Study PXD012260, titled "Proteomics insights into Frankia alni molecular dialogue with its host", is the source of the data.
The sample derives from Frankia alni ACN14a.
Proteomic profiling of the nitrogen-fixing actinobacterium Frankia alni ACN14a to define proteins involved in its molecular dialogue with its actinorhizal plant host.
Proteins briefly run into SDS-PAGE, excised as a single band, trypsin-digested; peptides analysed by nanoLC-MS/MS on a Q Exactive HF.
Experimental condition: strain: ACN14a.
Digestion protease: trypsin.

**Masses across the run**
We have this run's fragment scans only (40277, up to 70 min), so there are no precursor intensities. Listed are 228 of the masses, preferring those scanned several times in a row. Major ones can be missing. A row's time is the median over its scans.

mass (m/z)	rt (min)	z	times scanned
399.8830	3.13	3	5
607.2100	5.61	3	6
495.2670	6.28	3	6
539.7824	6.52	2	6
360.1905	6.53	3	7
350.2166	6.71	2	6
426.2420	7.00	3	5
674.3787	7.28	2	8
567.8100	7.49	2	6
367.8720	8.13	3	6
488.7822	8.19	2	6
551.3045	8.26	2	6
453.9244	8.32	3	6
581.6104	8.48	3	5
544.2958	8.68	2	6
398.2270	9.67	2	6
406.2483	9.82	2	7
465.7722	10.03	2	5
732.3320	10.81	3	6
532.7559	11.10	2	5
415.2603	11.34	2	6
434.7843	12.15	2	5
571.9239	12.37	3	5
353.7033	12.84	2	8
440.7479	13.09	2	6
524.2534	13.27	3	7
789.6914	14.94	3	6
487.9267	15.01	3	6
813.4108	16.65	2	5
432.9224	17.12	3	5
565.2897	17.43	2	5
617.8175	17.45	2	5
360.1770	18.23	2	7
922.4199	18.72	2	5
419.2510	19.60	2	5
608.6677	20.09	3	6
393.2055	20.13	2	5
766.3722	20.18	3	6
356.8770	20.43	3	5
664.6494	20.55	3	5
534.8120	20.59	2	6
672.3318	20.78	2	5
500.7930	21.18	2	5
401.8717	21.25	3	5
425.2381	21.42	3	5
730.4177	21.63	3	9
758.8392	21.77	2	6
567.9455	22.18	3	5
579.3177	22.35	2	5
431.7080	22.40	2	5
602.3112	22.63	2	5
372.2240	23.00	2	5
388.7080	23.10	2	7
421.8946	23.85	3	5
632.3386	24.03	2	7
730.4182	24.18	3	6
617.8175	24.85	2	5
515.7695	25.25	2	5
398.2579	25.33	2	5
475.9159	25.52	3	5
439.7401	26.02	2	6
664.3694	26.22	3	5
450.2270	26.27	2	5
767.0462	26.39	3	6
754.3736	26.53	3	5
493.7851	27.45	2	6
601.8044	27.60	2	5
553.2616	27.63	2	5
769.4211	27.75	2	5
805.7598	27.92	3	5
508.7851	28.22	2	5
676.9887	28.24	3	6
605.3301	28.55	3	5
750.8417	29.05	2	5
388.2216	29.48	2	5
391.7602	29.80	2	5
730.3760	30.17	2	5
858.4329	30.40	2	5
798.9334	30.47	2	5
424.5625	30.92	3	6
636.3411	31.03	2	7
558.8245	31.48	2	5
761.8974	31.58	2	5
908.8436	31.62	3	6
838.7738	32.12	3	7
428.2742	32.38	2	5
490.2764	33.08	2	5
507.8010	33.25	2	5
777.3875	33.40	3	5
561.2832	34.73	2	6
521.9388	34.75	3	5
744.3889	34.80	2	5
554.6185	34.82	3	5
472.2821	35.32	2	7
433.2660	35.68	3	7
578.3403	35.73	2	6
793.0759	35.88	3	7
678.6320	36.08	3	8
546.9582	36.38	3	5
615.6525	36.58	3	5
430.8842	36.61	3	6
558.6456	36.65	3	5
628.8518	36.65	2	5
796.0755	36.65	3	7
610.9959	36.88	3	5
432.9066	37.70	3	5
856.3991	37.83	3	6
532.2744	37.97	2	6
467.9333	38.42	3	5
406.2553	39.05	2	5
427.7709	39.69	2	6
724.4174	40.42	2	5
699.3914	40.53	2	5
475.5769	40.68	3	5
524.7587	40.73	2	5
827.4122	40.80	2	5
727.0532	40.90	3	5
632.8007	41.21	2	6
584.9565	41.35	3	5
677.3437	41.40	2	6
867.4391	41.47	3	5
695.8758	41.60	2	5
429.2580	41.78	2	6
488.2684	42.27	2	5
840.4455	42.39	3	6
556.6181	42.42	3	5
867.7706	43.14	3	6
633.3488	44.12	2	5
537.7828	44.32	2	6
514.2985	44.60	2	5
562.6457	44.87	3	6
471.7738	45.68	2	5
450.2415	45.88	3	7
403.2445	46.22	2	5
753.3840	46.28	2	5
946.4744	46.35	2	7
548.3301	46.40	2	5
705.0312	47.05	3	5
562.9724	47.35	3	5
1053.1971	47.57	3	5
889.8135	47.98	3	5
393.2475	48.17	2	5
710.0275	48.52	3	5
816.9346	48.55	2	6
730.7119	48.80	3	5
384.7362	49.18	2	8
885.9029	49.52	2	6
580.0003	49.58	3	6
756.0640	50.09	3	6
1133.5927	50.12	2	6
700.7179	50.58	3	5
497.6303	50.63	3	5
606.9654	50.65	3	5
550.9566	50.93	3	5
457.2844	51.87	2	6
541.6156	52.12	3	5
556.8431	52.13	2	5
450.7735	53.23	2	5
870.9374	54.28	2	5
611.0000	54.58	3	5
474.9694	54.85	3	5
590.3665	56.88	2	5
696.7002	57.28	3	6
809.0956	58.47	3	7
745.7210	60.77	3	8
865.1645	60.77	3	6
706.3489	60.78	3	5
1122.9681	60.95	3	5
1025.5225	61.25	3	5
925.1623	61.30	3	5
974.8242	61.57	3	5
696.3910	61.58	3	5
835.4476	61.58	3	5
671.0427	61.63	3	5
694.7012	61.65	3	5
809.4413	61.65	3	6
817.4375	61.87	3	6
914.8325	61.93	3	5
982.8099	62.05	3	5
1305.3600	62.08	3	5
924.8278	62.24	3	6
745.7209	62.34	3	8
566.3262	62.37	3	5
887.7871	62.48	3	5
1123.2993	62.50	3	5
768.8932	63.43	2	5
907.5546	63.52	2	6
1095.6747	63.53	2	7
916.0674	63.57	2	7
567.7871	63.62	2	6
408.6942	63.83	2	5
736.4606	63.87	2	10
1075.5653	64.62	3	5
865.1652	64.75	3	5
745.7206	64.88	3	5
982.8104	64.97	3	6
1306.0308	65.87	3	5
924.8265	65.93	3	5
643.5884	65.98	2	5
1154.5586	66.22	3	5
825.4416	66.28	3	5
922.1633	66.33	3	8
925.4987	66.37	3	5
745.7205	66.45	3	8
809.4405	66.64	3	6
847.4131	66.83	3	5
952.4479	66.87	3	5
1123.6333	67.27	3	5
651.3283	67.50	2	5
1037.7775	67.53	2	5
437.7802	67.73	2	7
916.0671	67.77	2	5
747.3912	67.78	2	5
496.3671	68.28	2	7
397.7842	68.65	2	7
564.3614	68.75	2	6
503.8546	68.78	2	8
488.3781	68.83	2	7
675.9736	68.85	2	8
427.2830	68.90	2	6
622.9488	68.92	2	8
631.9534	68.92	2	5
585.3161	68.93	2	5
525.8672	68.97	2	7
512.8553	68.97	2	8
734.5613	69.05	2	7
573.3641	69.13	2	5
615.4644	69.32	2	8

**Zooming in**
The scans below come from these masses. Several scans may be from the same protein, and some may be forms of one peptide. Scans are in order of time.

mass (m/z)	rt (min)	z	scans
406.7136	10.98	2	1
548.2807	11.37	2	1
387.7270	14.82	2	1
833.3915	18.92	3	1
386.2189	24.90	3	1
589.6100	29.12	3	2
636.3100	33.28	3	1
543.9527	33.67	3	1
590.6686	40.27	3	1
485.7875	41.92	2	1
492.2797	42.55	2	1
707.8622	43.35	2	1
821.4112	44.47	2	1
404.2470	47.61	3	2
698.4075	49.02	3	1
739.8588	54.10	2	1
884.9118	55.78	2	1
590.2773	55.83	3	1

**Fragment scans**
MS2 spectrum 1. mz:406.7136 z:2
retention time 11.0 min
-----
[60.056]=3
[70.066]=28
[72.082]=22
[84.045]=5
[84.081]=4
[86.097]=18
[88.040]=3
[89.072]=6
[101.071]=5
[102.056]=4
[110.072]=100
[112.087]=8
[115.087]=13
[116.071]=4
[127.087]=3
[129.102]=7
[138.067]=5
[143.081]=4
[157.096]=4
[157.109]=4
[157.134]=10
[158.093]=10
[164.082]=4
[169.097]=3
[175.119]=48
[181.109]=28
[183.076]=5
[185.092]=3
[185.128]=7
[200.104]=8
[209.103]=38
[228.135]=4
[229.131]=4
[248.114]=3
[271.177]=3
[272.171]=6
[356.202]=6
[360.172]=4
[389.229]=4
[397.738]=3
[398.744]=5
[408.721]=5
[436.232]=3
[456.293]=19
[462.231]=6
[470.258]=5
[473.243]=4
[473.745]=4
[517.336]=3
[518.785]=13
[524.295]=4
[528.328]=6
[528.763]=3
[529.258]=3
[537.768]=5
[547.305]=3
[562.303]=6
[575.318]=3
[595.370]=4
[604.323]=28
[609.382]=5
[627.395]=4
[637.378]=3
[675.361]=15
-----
Best candidate: HAGGIMAR
Certainty: 99%
Other contenders: none close
Protein: Acyl-CoA transferases/carnitine dehydratase (FRAAL4675, Q0RGR9)
Peaks accounted for: 86.097 [imm L/I], 110.072 [imm H], 112.087 [imm R-NH3], 157.109 [y1-H2O], 158.093 [y1-NH3], 175.119 [y1], 181.109 [a2], 209.103 [b2], 228.135 [internal GGI], 229.131 [y2-NH3], 248.114 [b3-H2O], 360.172 [y3-NH3], 436.232 [b5], 547.305 [y5], 604.323 [y6], 675.361 [y7]
Likely co-fragmented peptide: AQRPALR/2 at m/z 406.25, with 200.104 [b2], 356.202 [b3], 456.293 [y4], 524.295 [b5], 637.378 [b6]

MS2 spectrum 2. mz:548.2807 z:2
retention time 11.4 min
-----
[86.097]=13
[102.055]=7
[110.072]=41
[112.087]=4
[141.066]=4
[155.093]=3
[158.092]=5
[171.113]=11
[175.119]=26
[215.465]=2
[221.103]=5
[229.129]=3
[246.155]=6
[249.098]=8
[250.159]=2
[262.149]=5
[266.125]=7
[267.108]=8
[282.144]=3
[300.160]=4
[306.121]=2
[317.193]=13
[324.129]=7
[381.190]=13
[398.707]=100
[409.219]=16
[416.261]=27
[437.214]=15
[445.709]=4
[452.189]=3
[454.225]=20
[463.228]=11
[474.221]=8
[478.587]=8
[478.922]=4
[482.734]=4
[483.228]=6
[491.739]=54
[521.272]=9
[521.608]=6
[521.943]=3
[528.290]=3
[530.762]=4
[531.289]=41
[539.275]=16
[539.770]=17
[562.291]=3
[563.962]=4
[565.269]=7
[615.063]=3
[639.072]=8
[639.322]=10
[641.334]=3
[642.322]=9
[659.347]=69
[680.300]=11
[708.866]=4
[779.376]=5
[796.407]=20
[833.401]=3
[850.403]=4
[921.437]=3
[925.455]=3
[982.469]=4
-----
Best candidate: LGEHQDVAAR
Certainty: 99%
Other contenders: none close
Protein: Acyl-CoA transferases/carnitine dehydratase (FRAAL4675, Q0RGR9)
Peaks accounted for: 86.097 [imm L/I], 102.055 [imm E], 110.072 [imm H], 112.087 [imm R-NH3], 158.092 [y1-NH3], 171.113 [b2], 175.119 [y1], 229.129 [y2-NH3], 246.155 [y2], 249.098 [internal EH-H2O], 266.125 [internal HQ], 267.108 [internal EH], 282.144 [b3-H2O], 306.121 [internal GEH-H2O], 317.193 [y3], 324.129 [internal GEH], 398.707 [y7²⁺], 409.219 [a4], 416.261 [y4], 437.214 [b4], 452.189 [internal GEHQ], 454.225 [y8-H2O²⁺], 463.228 [y8²⁺], 482.734 [y9-H2O²⁺], 483.228 [y9-NH3²⁺], 491.739 [y9²⁺], 531.289 [y5], 539.275 [precursor-H2O²⁺], 539.770 [precursor-NH3²⁺], 565.269 [b5], 641.334 [y6-H2O], 642.322 [y6-NH3], 659.347 [y6], 680.300 [b6], 796.407 [y7], 850.403 [b8], 921.437 [b9], 925.455 [y8], 982.469 [y9]

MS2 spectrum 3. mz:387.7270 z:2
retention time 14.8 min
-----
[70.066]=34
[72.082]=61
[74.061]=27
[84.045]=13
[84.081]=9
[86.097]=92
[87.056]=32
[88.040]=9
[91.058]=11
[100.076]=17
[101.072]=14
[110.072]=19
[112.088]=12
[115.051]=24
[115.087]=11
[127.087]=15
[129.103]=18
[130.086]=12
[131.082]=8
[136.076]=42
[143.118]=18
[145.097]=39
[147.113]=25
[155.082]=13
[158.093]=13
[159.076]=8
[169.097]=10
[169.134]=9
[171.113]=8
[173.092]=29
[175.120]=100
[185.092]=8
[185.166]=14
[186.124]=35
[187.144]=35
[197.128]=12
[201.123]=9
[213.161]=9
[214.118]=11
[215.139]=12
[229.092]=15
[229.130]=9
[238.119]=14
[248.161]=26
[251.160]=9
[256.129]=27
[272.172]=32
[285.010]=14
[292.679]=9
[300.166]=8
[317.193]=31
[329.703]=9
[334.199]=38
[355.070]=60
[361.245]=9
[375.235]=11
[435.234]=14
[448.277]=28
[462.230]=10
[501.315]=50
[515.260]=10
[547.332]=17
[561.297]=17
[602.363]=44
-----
Best candidate: ATTLAAAR
Certainty: 90%
Other contenders: none close
Protein: Butyryl-CoA dehydrogenase (acd, Q0RM16)
Peaks accounted for: 74.061 [imm T], 86.097 [imm L/I], 112.088 [imm R-NH3], 145.097 [a2], 155.082 [b2-H2O], 158.093 [y1-NH3], 173.092 [b2], 175.120 [y1], 214.118 [internal AAA], 229.130 [y2-NH3], 251.160 [y5²⁺], 256.129 [b3-H2O], 292.679 [y6-H2O²⁺], 300.166 [y3-NH3], 317.193 [y3], 501.315 [y5], 602.363 [y6]

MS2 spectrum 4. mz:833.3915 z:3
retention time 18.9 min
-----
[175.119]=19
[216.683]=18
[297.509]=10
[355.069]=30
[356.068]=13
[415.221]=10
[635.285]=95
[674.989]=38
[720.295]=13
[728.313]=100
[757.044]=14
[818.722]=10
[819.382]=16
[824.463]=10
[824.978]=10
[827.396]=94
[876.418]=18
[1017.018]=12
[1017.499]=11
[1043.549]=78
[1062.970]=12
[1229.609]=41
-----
Best candidate: STATDRDRGHGDADSAAGGPVESLR
Certainty: 60%
Other contenders: other (confidence 40%)
Protein: Acyl-CoA transferases/carnitine dehydratase (FRAAL4675, Q0RGR9), if the peptide is right
Peaks accounted for: 175.119 [y1], 635.285 [b12²⁺], 728.313 [b14²⁺], 827.396 [precursor-H2O³⁺], 876.418 [y18²⁺], 1043.549 [y11], 1229.609 [y13]

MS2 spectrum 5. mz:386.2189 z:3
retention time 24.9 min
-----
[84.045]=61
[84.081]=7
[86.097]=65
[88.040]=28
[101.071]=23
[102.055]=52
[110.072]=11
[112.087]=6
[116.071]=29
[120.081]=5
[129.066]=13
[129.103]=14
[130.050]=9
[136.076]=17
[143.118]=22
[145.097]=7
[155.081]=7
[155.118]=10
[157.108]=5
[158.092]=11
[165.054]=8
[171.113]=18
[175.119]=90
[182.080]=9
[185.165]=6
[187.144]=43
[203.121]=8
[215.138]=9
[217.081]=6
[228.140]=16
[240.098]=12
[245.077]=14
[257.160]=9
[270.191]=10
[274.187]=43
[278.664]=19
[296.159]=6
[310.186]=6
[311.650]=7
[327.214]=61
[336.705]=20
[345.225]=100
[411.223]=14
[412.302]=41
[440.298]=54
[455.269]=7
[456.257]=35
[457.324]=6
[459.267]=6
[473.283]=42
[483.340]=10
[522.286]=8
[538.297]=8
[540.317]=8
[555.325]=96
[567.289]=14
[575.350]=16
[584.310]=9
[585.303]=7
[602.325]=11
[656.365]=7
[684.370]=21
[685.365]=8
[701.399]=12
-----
Best candidate: RLGLDEQAVR
Certainty: 99%
Other contenders: none close
Protein: Acyl-CoA transferases/carnitine dehydratase (FRAAL4675, Q0RGR9)
Peaks accounted for: 84.045 [imm E-H2O], 86.097 [imm L/I], 88.040 [imm D], 101.071 [imm Q], 102.055 [imm E], 112.087 [imm R-NH3], 143.118 [internal LG-CO], 157.108 [y1-H2O], 158.092 [y1-NH3], 171.113 [internal LG], 175.119 [y1], 217.081 [internal DE-CO], 245.077 [internal DE], 257.160 [y2-NH3], 270.191 [b2], 274.187 [y2], 310.186 [b3-NH3], 327.214 [b3], 345.225 [y3], 412.302 [a4], 440.298 [b4], 456.257 [y4-NH3], 473.283 [y4], 538.297 [b5-NH3], 555.325 [b5], 584.310 [y5-H2O], 585.303 [y5-NH3], 602.325 [y5], 684.370 [b6]

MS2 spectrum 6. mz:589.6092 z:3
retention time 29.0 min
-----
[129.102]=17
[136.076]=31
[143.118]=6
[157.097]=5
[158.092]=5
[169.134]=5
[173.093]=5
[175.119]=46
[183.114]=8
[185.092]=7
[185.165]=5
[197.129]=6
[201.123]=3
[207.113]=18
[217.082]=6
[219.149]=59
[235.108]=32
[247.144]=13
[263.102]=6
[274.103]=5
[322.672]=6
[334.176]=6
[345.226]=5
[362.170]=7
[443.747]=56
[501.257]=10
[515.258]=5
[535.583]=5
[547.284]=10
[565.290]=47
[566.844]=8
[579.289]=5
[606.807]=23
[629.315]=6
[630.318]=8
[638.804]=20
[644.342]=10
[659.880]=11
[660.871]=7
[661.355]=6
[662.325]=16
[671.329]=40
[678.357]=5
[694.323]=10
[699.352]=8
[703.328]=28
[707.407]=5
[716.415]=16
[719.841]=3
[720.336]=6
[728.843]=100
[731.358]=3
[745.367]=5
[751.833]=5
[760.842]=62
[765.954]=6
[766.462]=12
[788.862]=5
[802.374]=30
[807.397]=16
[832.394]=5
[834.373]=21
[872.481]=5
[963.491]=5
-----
Best candidate: VFDEM[Oxidation]GADAVAEANRR
Certainty: 99%
Other contenders: none close
Protein: Acyl-CoA transferases/carnitine dehydratase (FRAAL4675, Q0RGR9)
Peaks accounted for: 158.092 [y1-NH3], 175.119 [y1], 219.149 [a2], 235.108 [internal FD-CO], 247.144 [b2], 263.102 [internal FD], 334.176 [a3], 362.170 [b3], 443.747 [y8²⁺], 501.257 [y9²⁺], 565.290 [y11²⁺], 606.807 [y12-CH4SO²⁺], 638.804 [y12²⁺], 671.329 [y13-CH4SO²⁺], 694.323 [y13-H2O²⁺], 699.352 [y6-NH3], 703.328 [y13²⁺], 728.843 [y14-CH4SO²⁺], 751.833 [y14-H2O²⁺], 760.842 [y14²⁺], 802.374 [y15-CH4SO²⁺], 834.373 [y15²⁺]
Likely co-fragmented peptide: TDGVEVYPGSR/2 at m/z 590.29, with 217.082 [b2], 274.103 [b3], 579.289 [y5], 678.357 [y6], 807.397 [y7], 963.491 [y9]

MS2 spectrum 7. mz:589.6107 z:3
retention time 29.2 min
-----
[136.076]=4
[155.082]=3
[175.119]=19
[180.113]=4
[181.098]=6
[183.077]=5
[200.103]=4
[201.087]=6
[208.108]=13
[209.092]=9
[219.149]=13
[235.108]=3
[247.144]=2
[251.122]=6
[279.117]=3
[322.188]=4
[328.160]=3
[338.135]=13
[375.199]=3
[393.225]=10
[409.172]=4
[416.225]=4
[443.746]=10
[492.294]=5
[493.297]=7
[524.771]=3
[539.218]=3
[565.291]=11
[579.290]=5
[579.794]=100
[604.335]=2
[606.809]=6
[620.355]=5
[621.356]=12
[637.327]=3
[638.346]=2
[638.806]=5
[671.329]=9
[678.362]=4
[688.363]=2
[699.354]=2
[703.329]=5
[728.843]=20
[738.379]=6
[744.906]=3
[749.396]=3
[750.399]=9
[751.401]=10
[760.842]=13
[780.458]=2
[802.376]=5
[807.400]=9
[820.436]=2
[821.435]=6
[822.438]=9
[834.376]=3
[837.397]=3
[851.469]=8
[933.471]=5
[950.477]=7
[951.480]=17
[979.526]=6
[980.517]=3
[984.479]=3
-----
The same precursor as scan 6 and at about the same time. Recurring here: scan 6's b2, y1, y8²⁺, y11²⁺, y12²⁺, y13²⁺, y14²⁺ and y15²⁺.
Best candidate: VFDEM[Oxidation]GADAVAEANRR
Certainty: 90%
Other contenders: none close
Protein: Acyl-CoA transferases/carnitine dehydratase (FRAAL4675, Q0RGR9)
Peaks accounted for: 175.119 [y1], 219.149 [a2], 247.144 [b2], 443.746 [y8²⁺], 565.291 [y11²⁺], 606.809 [y12-CH4SO²⁺], 638.806 [y12²⁺], 671.329 [y13-CH4SO²⁺], 699.354 [y6-NH3], 703.329 [y13²⁺], 728.843 [y14-CH4SO²⁺], 760.842 [y14²⁺], 802.376 [y15-CH4SO²⁺], 834.376 [y15²⁺], 984.479 [y9-NH3]
Likely co-fragmented peptide: TDGVEVYPGSR/2 at m/z 590.29, with 416.225 [y4], 579.290 [y5], 678.362 [y6], 807.400 [y7]

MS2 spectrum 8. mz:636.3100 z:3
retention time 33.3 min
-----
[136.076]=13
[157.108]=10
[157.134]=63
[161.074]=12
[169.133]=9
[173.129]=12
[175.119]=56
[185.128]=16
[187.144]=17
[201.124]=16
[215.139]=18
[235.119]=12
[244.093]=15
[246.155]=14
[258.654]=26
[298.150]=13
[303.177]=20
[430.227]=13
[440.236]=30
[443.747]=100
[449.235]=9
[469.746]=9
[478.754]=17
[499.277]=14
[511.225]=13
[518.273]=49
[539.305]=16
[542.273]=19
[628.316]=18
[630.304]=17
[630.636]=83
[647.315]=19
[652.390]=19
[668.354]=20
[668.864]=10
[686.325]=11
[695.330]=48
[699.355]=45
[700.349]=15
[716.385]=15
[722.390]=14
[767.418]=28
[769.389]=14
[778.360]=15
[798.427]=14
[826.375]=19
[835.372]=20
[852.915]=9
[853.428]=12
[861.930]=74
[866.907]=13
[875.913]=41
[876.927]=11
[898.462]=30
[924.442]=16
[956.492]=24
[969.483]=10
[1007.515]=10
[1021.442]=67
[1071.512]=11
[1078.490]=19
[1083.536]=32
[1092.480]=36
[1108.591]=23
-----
Best candidate: RVFDEMGADAVAEANRR
Certainty: 99%
Other contenders: none close
Protein: Acyl-CoA transferases/carnitine dehydratase (FRAAL4675, Q0RGR9)
Peaks accounted for: 157.108 [y1-H2O], 175.119 [y1], 244.093 [internal GAD], 258.654 [y4²⁺], 443.747 [y8²⁺], 499.277 [y4-NH3], 511.225 [b9²⁺], 518.273 [b4], 628.316 [y5-NH3], 630.304 [precursor-H2O³⁺], 630.636 [precursor-NH3³⁺], 647.315 [b5], 686.325 [y13-H2O²⁺], 695.330 [y13²⁺], 699.355 [y6-NH3], 716.385 [y6], 778.360 [b6], 798.427 [y7-NH3], 826.375 [y15²⁺], 835.372 [b7], 866.907 [b16²⁺], 875.913 [y16²⁺], 1021.442 [b9], 1092.480 [b10]

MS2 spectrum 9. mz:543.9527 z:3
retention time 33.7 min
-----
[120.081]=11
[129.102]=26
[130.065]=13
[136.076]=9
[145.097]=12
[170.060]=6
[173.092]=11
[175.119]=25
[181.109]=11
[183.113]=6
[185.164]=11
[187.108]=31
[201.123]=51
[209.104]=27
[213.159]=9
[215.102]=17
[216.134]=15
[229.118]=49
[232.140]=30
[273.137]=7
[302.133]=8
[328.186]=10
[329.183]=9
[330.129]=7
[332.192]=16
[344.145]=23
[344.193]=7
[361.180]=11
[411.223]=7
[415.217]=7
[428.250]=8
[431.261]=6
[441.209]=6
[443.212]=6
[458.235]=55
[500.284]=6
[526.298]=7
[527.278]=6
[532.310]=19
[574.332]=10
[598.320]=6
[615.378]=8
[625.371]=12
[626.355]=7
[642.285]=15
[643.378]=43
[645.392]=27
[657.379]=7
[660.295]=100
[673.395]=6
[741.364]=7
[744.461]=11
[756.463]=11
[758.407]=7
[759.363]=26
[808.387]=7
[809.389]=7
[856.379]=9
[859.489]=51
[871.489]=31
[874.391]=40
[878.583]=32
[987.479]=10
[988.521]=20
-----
Best candidate: SKQSLVLDVDSPEGR
Certainty: 99%
Other contenders: none close
Protein: Acyl-CoA transferases/carnitine dehydratase (FRAAL4675, Q0RGR9)
Peaks accounted for: 175.119 [y1], 183.113 [internal SL-H2O], 185.164 [internal LV-CO], 187.108 [internal DV-CO], 201.123 [internal SL], 213.159 [internal LV], 215.102 [internal DV], 216.134 [b2], 232.140 [y2], 273.137 [y5²⁺], 302.133 [internal VDS], 328.186 [internal VLD], 329.183 [internal QSL], 330.129 [internal DVD], 344.193 [b3], 361.180 [y3], 428.250 [internal QSLV], 441.209 [y4-NH3], 458.235 [y4], 526.298 [b5-H2O], 527.278 [b5-NH3], 615.378 [a6], 625.371 [b6-H2O], 626.355 [b6-NH3], 642.285 [y6-H2O], 643.378 [b6], 660.295 [y6], 756.463 [b7], 759.363 [y7], 856.379 [y8-H2O], 871.489 [b8], 874.391 [y8], 987.479 [y9]
Likely co-fragmented peptide: VEDVLTVGQK/2 at m/z 544.30, with 229.118 [b2], 332.192 [y3], 344.145 [b3], 431.261 [y4], 443.212 [b4], 532.310 [y5], 645.392 [y6], 744.461 [y7], 859.489 [y8]

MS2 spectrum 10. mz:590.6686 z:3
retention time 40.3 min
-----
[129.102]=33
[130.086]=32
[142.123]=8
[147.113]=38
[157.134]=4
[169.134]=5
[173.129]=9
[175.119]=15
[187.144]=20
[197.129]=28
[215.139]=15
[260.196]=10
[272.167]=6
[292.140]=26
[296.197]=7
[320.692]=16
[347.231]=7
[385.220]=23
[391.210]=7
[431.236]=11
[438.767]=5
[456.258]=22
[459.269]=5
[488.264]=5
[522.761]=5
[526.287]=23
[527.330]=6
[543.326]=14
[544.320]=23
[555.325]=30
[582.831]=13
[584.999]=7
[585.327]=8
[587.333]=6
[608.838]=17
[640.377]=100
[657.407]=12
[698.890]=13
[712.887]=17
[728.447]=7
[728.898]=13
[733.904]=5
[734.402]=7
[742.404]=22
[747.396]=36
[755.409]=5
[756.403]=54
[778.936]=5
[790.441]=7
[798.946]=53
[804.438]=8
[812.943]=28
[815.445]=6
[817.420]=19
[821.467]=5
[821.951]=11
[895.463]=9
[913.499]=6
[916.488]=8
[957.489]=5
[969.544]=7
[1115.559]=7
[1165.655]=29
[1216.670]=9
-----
Best candidate: ITVPGHPVTLDPPATVR
Certainty: 99%
Other contenders: none close
Protein: Acyl-CoA transferases/carnitine dehydratase (FRAAL4675, Q0RGR9)
Peaks accounted for: 175.119 [y1], 187.144 [a2], 197.129 [b2-H2O], 215.139 [b2], 272.167 [y5²⁺], 292.140 [internal PGH], 296.197 [b3-H2O], 320.692 [y6²⁺], 391.210 [internal VPGH], 488.264 [internal PGHPV], 526.287 [y10-NH3²⁺], 543.326 [y5], 584.999 [precursor-NH3³⁺], 587.333 [b6-H2O], 640.377 [y6], 728.898 [y14²⁺], 755.409 [y7], 969.544 [y9], 1165.655 [y11]
Likely co-fragmented peptide: RLDAVPGADRLPYSLK/3 at m/z 591.00, with 147.113 [y1], 260.196 [y2], 347.231 [y3], 385.220 [b3], 456.258 [b4], 555.325 [b5], 895.463 [b9], 1216.670 [y11]

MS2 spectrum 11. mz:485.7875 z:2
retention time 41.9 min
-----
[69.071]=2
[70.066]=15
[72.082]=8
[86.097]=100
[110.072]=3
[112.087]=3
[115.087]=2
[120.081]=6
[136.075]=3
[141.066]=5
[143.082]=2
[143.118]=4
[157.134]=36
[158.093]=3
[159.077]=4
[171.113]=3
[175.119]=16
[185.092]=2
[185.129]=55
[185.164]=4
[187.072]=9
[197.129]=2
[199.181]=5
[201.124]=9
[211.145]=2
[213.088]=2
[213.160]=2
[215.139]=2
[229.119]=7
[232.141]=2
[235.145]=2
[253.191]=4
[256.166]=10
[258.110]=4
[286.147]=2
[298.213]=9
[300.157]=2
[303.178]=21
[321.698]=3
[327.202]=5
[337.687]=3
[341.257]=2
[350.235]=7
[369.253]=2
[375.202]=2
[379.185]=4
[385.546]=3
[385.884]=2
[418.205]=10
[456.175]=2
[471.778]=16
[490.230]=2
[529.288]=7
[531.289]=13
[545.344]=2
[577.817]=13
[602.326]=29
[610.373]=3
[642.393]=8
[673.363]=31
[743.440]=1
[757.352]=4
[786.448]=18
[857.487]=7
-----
Best candidate: IALAALDAGR
Certainty: 99%
Other contenders: none close
Protein: Butyryl-CoA dehydrogenase (acd, Q0RM16)
Peaks accounted for: 86.097 [imm L/I], 112.087 [imm R-NH3], 115.087 [internal AA-CO], 143.082 [internal AA], 157.134 [a2], 158.093 [y1-NH3], 159.077 [internal DA-CO], 175.119 [y1], 185.129 [b2], 187.072 [internal DA], 201.124 [internal LD-CO], 229.119 [internal LD], 232.141 [y2], 256.166 [internal ALA], 298.213 [b3], 300.157 [internal ALD], 303.178 [y3], 327.202 [internal ALAA], 341.257 [a4], 369.253 [b4], 418.205 [y4], 531.289 [y5], 602.326 [y6], 673.363 [y7], 786.448 [y8], 857.487 [y9]

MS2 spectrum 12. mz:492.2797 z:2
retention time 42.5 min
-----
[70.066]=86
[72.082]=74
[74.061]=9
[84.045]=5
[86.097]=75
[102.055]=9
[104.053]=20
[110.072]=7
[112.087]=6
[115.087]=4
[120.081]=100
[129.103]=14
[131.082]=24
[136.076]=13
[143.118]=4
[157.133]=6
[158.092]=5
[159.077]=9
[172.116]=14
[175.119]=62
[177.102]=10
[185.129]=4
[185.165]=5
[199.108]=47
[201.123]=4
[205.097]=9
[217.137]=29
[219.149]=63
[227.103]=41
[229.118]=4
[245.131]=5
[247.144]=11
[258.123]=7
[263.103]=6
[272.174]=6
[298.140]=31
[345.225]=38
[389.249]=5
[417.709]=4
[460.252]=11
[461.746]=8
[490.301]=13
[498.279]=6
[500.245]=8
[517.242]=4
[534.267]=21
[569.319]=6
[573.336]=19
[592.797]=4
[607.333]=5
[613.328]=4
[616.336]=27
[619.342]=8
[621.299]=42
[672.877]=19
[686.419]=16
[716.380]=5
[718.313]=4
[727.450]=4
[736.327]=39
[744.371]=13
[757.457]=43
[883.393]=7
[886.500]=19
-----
Best candidate: PEALLDGIR
Certainty: 99%
Other contenders: none close
Protein: Acyl-CoA transferases/carnitine dehydratase (FRAAL4675, Q0RGR9)
Peaks accounted for: 70.066 [imm P], 84.045 [imm E-H2O], 86.097 [imm L/I], 102.055 [imm E], 112.087 [imm R-NH3], 157.133 [internal AL-CO], 158.092 [y1-NH3], 175.119 [y1], 185.129 [internal AL], 199.108 [a2], 201.123 [internal LD-CO], 227.103 [b2], 229.118 [internal LD], 298.140 [b3], 345.225 [y3], 460.252 [y4], 573.336 [y5], 686.419 [y6], 757.457 [y7], 886.500 [y8]

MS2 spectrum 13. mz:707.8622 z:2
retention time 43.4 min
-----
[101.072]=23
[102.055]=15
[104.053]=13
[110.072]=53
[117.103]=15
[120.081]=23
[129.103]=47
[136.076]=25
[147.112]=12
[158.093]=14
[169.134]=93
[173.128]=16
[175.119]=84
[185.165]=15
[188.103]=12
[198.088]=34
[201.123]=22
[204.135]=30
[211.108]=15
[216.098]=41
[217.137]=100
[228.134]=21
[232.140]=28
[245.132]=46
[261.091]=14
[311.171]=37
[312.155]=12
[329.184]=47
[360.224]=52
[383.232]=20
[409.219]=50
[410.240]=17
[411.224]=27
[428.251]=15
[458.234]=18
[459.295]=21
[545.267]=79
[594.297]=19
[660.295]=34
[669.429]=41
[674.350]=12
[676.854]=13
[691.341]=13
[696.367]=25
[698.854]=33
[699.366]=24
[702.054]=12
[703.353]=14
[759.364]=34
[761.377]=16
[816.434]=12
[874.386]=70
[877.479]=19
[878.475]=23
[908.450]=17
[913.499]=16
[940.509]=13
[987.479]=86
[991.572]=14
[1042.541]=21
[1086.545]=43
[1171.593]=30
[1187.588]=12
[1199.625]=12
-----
Relative to scan 9, the neutral mass is about 215.13 Da lighter. Shared peaks include scan 9's y1, y2, y4, y6, y7, y8 and y9. Moved by the same mass: scan 9's b6 to 428.251 (b4 here).
Best candidate: QSLVLDVDSPEGR
Certainty: 99%
Other contenders: none close
Protein: Acyl-CoA transferases/carnitine dehydratase (FRAAL4675, Q0RGR9)
Peaks accounted for: 101.072 [a1], 102.055 [imm E], 158.093 [y1-NH3], 173.128 [internal SL-CO], 175.119 [y1], 188.103 [a2], 198.088 [b2-H2O], 201.123 [internal SL], 216.098 [b2], 232.140 [y2], 311.171 [b3-H2O], 312.155 [b3-NH3], 329.184 [b3], 410.240 [b4-H2O], 411.224 [b4-NH3], 428.251 [b4], 458.234 [y4], 545.267 [y5], 660.295 [y6], 698.854 [precursor-H2O²⁺], 759.364 [y7], 874.386 [y8], 987.479 [y9], 1086.545 [y10], 1199.625 [y11]
Likely co-fragmented peptide: LMEEDEPLVGVGK/2 at m/z 708.36, with 147.112 [y1], 204.135 [y2], 245.132 [b2], 360.224 [y4], 459.295 [y5], 669.429 [y7], 913.499 [y9], 1042.541 [y10]

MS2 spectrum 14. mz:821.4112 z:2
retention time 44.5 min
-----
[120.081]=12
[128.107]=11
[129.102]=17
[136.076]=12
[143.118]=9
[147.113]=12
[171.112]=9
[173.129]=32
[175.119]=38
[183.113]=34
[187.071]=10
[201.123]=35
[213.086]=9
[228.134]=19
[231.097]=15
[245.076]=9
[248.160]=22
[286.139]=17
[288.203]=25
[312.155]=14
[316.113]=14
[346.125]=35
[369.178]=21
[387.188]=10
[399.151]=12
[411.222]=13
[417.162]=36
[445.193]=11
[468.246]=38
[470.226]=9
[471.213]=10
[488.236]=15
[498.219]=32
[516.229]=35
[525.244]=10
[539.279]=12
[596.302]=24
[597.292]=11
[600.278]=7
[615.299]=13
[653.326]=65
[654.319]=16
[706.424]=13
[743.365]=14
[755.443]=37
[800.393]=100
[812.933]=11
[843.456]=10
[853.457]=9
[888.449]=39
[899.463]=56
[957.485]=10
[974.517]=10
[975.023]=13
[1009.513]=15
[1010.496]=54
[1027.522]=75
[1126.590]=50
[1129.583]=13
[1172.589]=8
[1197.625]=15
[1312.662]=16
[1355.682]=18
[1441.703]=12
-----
Best candidate: VTEDAVQVFGGAGYTK
Certainty: 99%
Other contenders: none close
Protein: Butyryl-CoA dehydrogenase (acd, Q0RM16)
Peaks accounted for: 120.081 [imm F], 129.102 [y1-H2O], 136.076 [imm Y], 143.118 [internal AV-CO], 147.113 [y1], 171.112 [internal AV], 173.129 [a2], 183.113 [b2-H2O], 187.071 [internal DA], 201.123 [b2], 213.086 [internal TE-H2O], 228.134 [internal VQ], 231.097 [internal TE], 245.076 [internal ED], 248.160 [y2], 286.139 [internal DAV], 312.155 [b3-H2O], 316.113 [internal EDA], 346.125 [internal TED], 411.222 [y3], 417.162 [internal TEDA], 445.193 [b4], 468.246 [y4], 488.236 [a5], 498.219 [b5-H2O], 516.229 [b5], 539.279 [y5], 596.302 [y6], 597.292 [b6-H2O], 615.299 [b6], 653.326 [y7], 743.365 [b7], 800.393 [y8], 899.463 [y9], 1009.513 [y10-H2O], 1010.496 [y10-NH3], 1027.522 [y10], 1126.590 [y11], 1197.625 [y12], 1312.662 [y13], 1441.703 [y14]

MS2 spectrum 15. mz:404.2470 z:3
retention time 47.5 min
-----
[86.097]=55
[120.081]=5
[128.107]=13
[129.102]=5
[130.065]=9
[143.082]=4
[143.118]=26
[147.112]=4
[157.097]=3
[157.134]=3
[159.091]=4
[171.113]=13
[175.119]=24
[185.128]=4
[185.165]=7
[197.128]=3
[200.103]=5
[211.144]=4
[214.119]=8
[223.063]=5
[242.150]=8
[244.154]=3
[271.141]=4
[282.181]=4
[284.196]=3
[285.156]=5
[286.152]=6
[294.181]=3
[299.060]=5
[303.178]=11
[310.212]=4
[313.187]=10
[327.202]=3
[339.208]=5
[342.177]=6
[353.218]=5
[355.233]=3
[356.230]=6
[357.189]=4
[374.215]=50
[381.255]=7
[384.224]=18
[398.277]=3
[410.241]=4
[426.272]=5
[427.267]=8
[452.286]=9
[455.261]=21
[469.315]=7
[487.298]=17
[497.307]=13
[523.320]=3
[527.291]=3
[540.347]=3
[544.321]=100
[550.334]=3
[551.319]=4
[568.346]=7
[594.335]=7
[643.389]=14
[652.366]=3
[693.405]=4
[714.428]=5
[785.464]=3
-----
Best candidate: LGIAAAAVGLAQR
Certainty: 99%
Other contenders: none close
Protein: Butyryl-CoA dehydrogenase (acd, Q0RM16)
Peaks accounted for: 86.097 [imm L/I], 129.102 [internal VG-CO], 143.082 [internal AA], 143.118 [a2], 157.097 [internal VG], 157.134 [internal IA-CO], 171.113 [b2], 175.119 [y1], 185.128 [internal IA], 200.103 [internal AQ], 214.119 [internal AAA], 242.150 [internal GIA], 244.154 [y4²⁺], 284.196 [b3], 285.156 [internal AAAA], 286.152 [y2-NH3], 303.178 [y2], 313.187 [internal LAQ], 327.202 [internal IAAA], 355.233 [b4], 357.189 [y3-NH3], 374.215 [y3], 398.277 [a5], 426.272 [b5], 469.315 [a6], 487.298 [y4], 497.307 [b6], 527.291 [y5-NH3], 540.347 [a7], 544.321 [y5], 550.334 [b7-H2O], 568.346 [b7], 643.389 [y6], 714.428 [y7], 785.464 [y8]

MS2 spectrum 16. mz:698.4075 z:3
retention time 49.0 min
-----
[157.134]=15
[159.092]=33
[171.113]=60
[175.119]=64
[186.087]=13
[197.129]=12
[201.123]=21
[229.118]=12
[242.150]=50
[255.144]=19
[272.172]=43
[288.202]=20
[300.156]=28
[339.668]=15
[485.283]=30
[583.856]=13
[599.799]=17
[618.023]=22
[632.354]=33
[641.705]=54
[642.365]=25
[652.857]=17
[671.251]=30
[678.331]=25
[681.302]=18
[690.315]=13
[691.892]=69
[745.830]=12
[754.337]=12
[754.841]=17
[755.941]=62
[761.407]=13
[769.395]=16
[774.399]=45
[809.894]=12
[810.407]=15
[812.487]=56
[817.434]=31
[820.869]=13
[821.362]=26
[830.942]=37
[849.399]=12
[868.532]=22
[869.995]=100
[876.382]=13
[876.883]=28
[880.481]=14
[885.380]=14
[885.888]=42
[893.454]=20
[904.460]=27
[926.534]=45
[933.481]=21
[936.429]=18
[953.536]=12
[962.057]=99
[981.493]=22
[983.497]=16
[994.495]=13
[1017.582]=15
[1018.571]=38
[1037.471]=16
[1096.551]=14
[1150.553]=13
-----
Best candidate: AVALDLKSEAARPAVEALLR
Certainty: 99%
Other contenders: none close
Protein: Acyl-CoA transferases/carnitine dehydratase (FRAAL4675, Q0RGR9)
Peaks accounted for: 171.113 [b2], 175.119 [y1], 242.150 [b3], 288.202 [y2], 300.156 [internal ALD], 583.856 [y11²⁺], 641.705 [y18³⁺], 691.892 [y13²⁺], 755.941 [y14²⁺], 812.487 [y15²⁺], 868.532 [y8], 869.995 [y16²⁺], 926.534 [y17²⁺], 953.536 [y18-NH3²⁺], 962.057 [y18²⁺]

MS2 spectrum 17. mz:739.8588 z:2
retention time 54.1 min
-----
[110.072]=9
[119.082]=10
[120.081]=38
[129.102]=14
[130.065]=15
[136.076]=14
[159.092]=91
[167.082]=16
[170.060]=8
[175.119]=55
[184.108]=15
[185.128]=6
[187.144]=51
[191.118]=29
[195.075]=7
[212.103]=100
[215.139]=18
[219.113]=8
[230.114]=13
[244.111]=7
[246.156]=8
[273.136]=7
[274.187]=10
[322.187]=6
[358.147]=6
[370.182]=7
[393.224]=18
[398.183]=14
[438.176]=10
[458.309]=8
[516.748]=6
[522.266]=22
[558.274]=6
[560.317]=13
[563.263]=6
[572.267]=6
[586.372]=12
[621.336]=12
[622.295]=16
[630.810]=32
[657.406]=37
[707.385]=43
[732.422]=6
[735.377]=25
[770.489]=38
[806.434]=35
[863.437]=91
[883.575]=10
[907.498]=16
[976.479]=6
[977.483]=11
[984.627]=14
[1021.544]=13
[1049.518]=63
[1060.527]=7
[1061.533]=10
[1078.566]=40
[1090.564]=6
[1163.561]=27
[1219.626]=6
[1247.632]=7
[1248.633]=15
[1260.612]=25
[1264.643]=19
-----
Best candidate: AFPNWGANVEAFR
Certainty: 90%
Other contenders: none close
Protein: Acyl-CoA transferases/carnitine dehydratase (FRAAL4675, Q0RGR9)
Peaks accounted for: 120.081 [imm F], 159.092 [imm W], 175.119 [y1], 184.108 [internal PN-CO], 191.118 [a2], 212.103 [internal PN], 219.113 [b2], 322.187 [y2], 393.224 [y3], 398.183 [internal PNW], 516.748 [y9-NH3²⁺], 522.266 [y4], 621.336 [y5], 622.295 [y11-NH3²⁺], 630.810 [y11²⁺], 735.377 [y6], 863.437 [y8], 1049.518 [y9], 1163.561 [y10], 1260.612 [y11]
Likely co-fragmented peptide: TLWGNTVFTNVAR/2 at m/z 739.89, with 215.139 [b2], 246.156 [y2], 560.317 [y5], 707.385 [y6], 907.498 [y8], 1021.544 [y9], 1078.566 [y10], 1264.643 [y11]

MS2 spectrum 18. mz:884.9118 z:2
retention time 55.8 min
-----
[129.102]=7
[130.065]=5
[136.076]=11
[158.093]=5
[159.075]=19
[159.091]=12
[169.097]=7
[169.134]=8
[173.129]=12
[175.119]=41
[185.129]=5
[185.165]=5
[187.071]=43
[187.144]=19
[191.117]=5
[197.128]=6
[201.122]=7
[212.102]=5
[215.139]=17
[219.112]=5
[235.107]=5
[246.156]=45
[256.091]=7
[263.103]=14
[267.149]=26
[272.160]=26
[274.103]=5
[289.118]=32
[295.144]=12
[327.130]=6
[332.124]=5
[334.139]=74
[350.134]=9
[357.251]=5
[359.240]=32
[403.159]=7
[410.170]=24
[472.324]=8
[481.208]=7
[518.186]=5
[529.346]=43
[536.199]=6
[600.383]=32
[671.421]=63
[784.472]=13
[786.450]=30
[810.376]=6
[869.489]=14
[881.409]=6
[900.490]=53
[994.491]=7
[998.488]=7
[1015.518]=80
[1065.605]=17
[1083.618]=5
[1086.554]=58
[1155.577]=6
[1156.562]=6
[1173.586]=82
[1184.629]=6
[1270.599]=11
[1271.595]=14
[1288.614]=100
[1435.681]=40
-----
Best candidate: DAFFDSADNDAAGLIAR
Certainty: 99%
Other contenders: none close
Protein: Acyl-CoA transferases/carnitine dehydratase (FRAAL4675, Q0RGR9)
Peaks accounted for: 158.093 [y1-NH3], 159.075 [a2], 175.119 [y1], 185.129 [internal IA], 187.071 [b2], 191.117 [internal AF-CO], 219.112 [internal AF], 235.107 [internal FD-CO], 246.156 [y2], 256.091 [internal DSA-H2O], 263.103 [internal FD], 267.149 [internal FF-CO], 274.103 [internal DSA], 295.144 [internal FF], 332.124 [internal FDS-H2O], 334.139 [b3], 350.134 [internal FDS], 359.240 [y3], 410.170 [internal FFD], 472.324 [y4], 481.208 [b4], 529.346 [y5], 600.383 [y6], 671.421 [y7], 786.450 [y8], 900.490 [y9], 998.488 [y10-NH3], 1015.518 [y10], 1086.554 [y11], 1155.577 [y12-H2O], 1156.562 [y12-NH3], 1173.586 [y12], 1270.599 [y13-H2O], 1271.595 [y13-NH3], 1288.614 [y13], 1435.681 [y14]

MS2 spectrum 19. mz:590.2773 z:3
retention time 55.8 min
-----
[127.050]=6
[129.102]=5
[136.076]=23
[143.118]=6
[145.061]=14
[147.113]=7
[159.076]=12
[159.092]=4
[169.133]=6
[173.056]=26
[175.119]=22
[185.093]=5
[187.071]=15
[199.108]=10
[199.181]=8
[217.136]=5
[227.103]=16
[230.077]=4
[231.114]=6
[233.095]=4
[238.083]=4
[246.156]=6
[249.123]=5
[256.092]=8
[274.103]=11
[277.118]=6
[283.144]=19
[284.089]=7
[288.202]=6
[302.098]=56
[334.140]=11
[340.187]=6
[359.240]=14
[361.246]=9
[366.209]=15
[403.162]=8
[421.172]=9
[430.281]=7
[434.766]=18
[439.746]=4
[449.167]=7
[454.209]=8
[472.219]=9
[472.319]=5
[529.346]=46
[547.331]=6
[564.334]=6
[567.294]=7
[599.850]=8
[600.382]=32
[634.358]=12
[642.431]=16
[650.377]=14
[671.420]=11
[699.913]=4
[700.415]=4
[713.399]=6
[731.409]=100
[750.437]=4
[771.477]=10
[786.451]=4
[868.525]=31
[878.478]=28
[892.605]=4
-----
Same neutral mass as scan 18, in a different charge state and at about the same time. The peaks in common include scan 18's b3, y1, y2, y3, y5, y6, y7 and y8.
Best candidate: DAFFDSADNDAAGLIAR
Certainty: 99%
Other contenders: none close
Protein: Acyl-CoA transferases/carnitine dehydratase (FRAAL4675, Q0RGR9)
Peaks accounted for: 159.076 [a2], 175.119 [y1], 187.071 [b2], 246.156 [y2], 256.092 [internal DSA-H2O], 274.103 [internal DSA], 334.140 [b3], 359.240 [y3], 421.172 [internal FDSA], 529.346 [y5], 600.382 [y6], 671.420 [y7], 786.451 [y8]

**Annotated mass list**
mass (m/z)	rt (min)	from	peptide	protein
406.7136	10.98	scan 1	HAGGIMAR	Acyl-CoA transferases/carnitine dehydratase (Q0RGR9)
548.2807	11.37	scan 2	LGEHQDVAAR	Acyl-CoA transferases/carnitine dehydratase (Q0RGR9)
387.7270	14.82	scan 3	ATTLAAAR	acd
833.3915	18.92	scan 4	STATDRDRGHGDADSAAGGPVESLR (uncertain)	Acyl-CoA transferases/carnitine dehydratase (Q0RGR9), if the peptide is right
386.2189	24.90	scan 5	RLGLDEQAVR	Acyl-CoA transferases/carnitine dehydratase (Q0RGR9)
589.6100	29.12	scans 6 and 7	VFDEM[Oxidation]GADAVAEANRR	Acyl-CoA transferases/carnitine dehydratase (Q0RGR9)
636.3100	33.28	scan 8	RVFDEMGADAVAEANRR	Acyl-CoA transferases/carnitine dehydratase (Q0RGR9)
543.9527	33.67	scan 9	SKQSLVLDVDSPEGR	Acyl-CoA transferases/carnitine dehydratase (Q0RGR9)
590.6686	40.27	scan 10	ITVPGHPVTLDPPATVR	Acyl-CoA transferases/carnitine dehydratase (Q0RGR9)
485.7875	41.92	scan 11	IALAALDAGR	acd
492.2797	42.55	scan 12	PEALLDGIR	Acyl-CoA transferases/carnitine dehydratase (Q0RGR9)
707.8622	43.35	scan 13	QSLVLDVDSPEGR	Acyl-CoA transferases/carnitine dehydratase (Q0RGR9)
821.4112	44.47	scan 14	VTEDAVQVFGGAGYTK	acd
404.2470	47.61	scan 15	LGIAAAAVGLAQR	acd
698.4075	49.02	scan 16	AVALDLKSEAARPAVEALLR	Acyl-CoA transferases/carnitine dehydratase (Q0RGR9)
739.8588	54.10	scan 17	AFPNWGANVEAFR	Acyl-CoA transferases/carnitine dehydratase (Q0RGR9)
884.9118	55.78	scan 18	DAFFDSADNDAAGLIAR	Acyl-CoA transferases/carnitine dehydratase (Q0RGR9)
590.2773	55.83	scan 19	DAFFDSADNDAAGLIAR	Acyl-CoA transferases/carnitine dehydratase (Q0RGR9)

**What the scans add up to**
- Scans 1, 2, 5, 6, 7, 8, 9, 10, 12, 13, 16, 17, 18 and 19: 12 peptides of Acyl-CoA transferases/carnitine dehydratase (FRAAL4675, Q0RGR9). These scans cover residues 17-25, 72-86, 265-302, 352-368, 374-383, 471-490, 506-515 and 705-721 of its 790 residues. Scan 4 may belong here too.
- Scans 3, 11, 14 and 15: 4 peptides of Butyryl-CoA dehydrogenase (acd, Q0RM16). These scans cover residues 236-258, 299-306 and 332-347 of its 382 residues.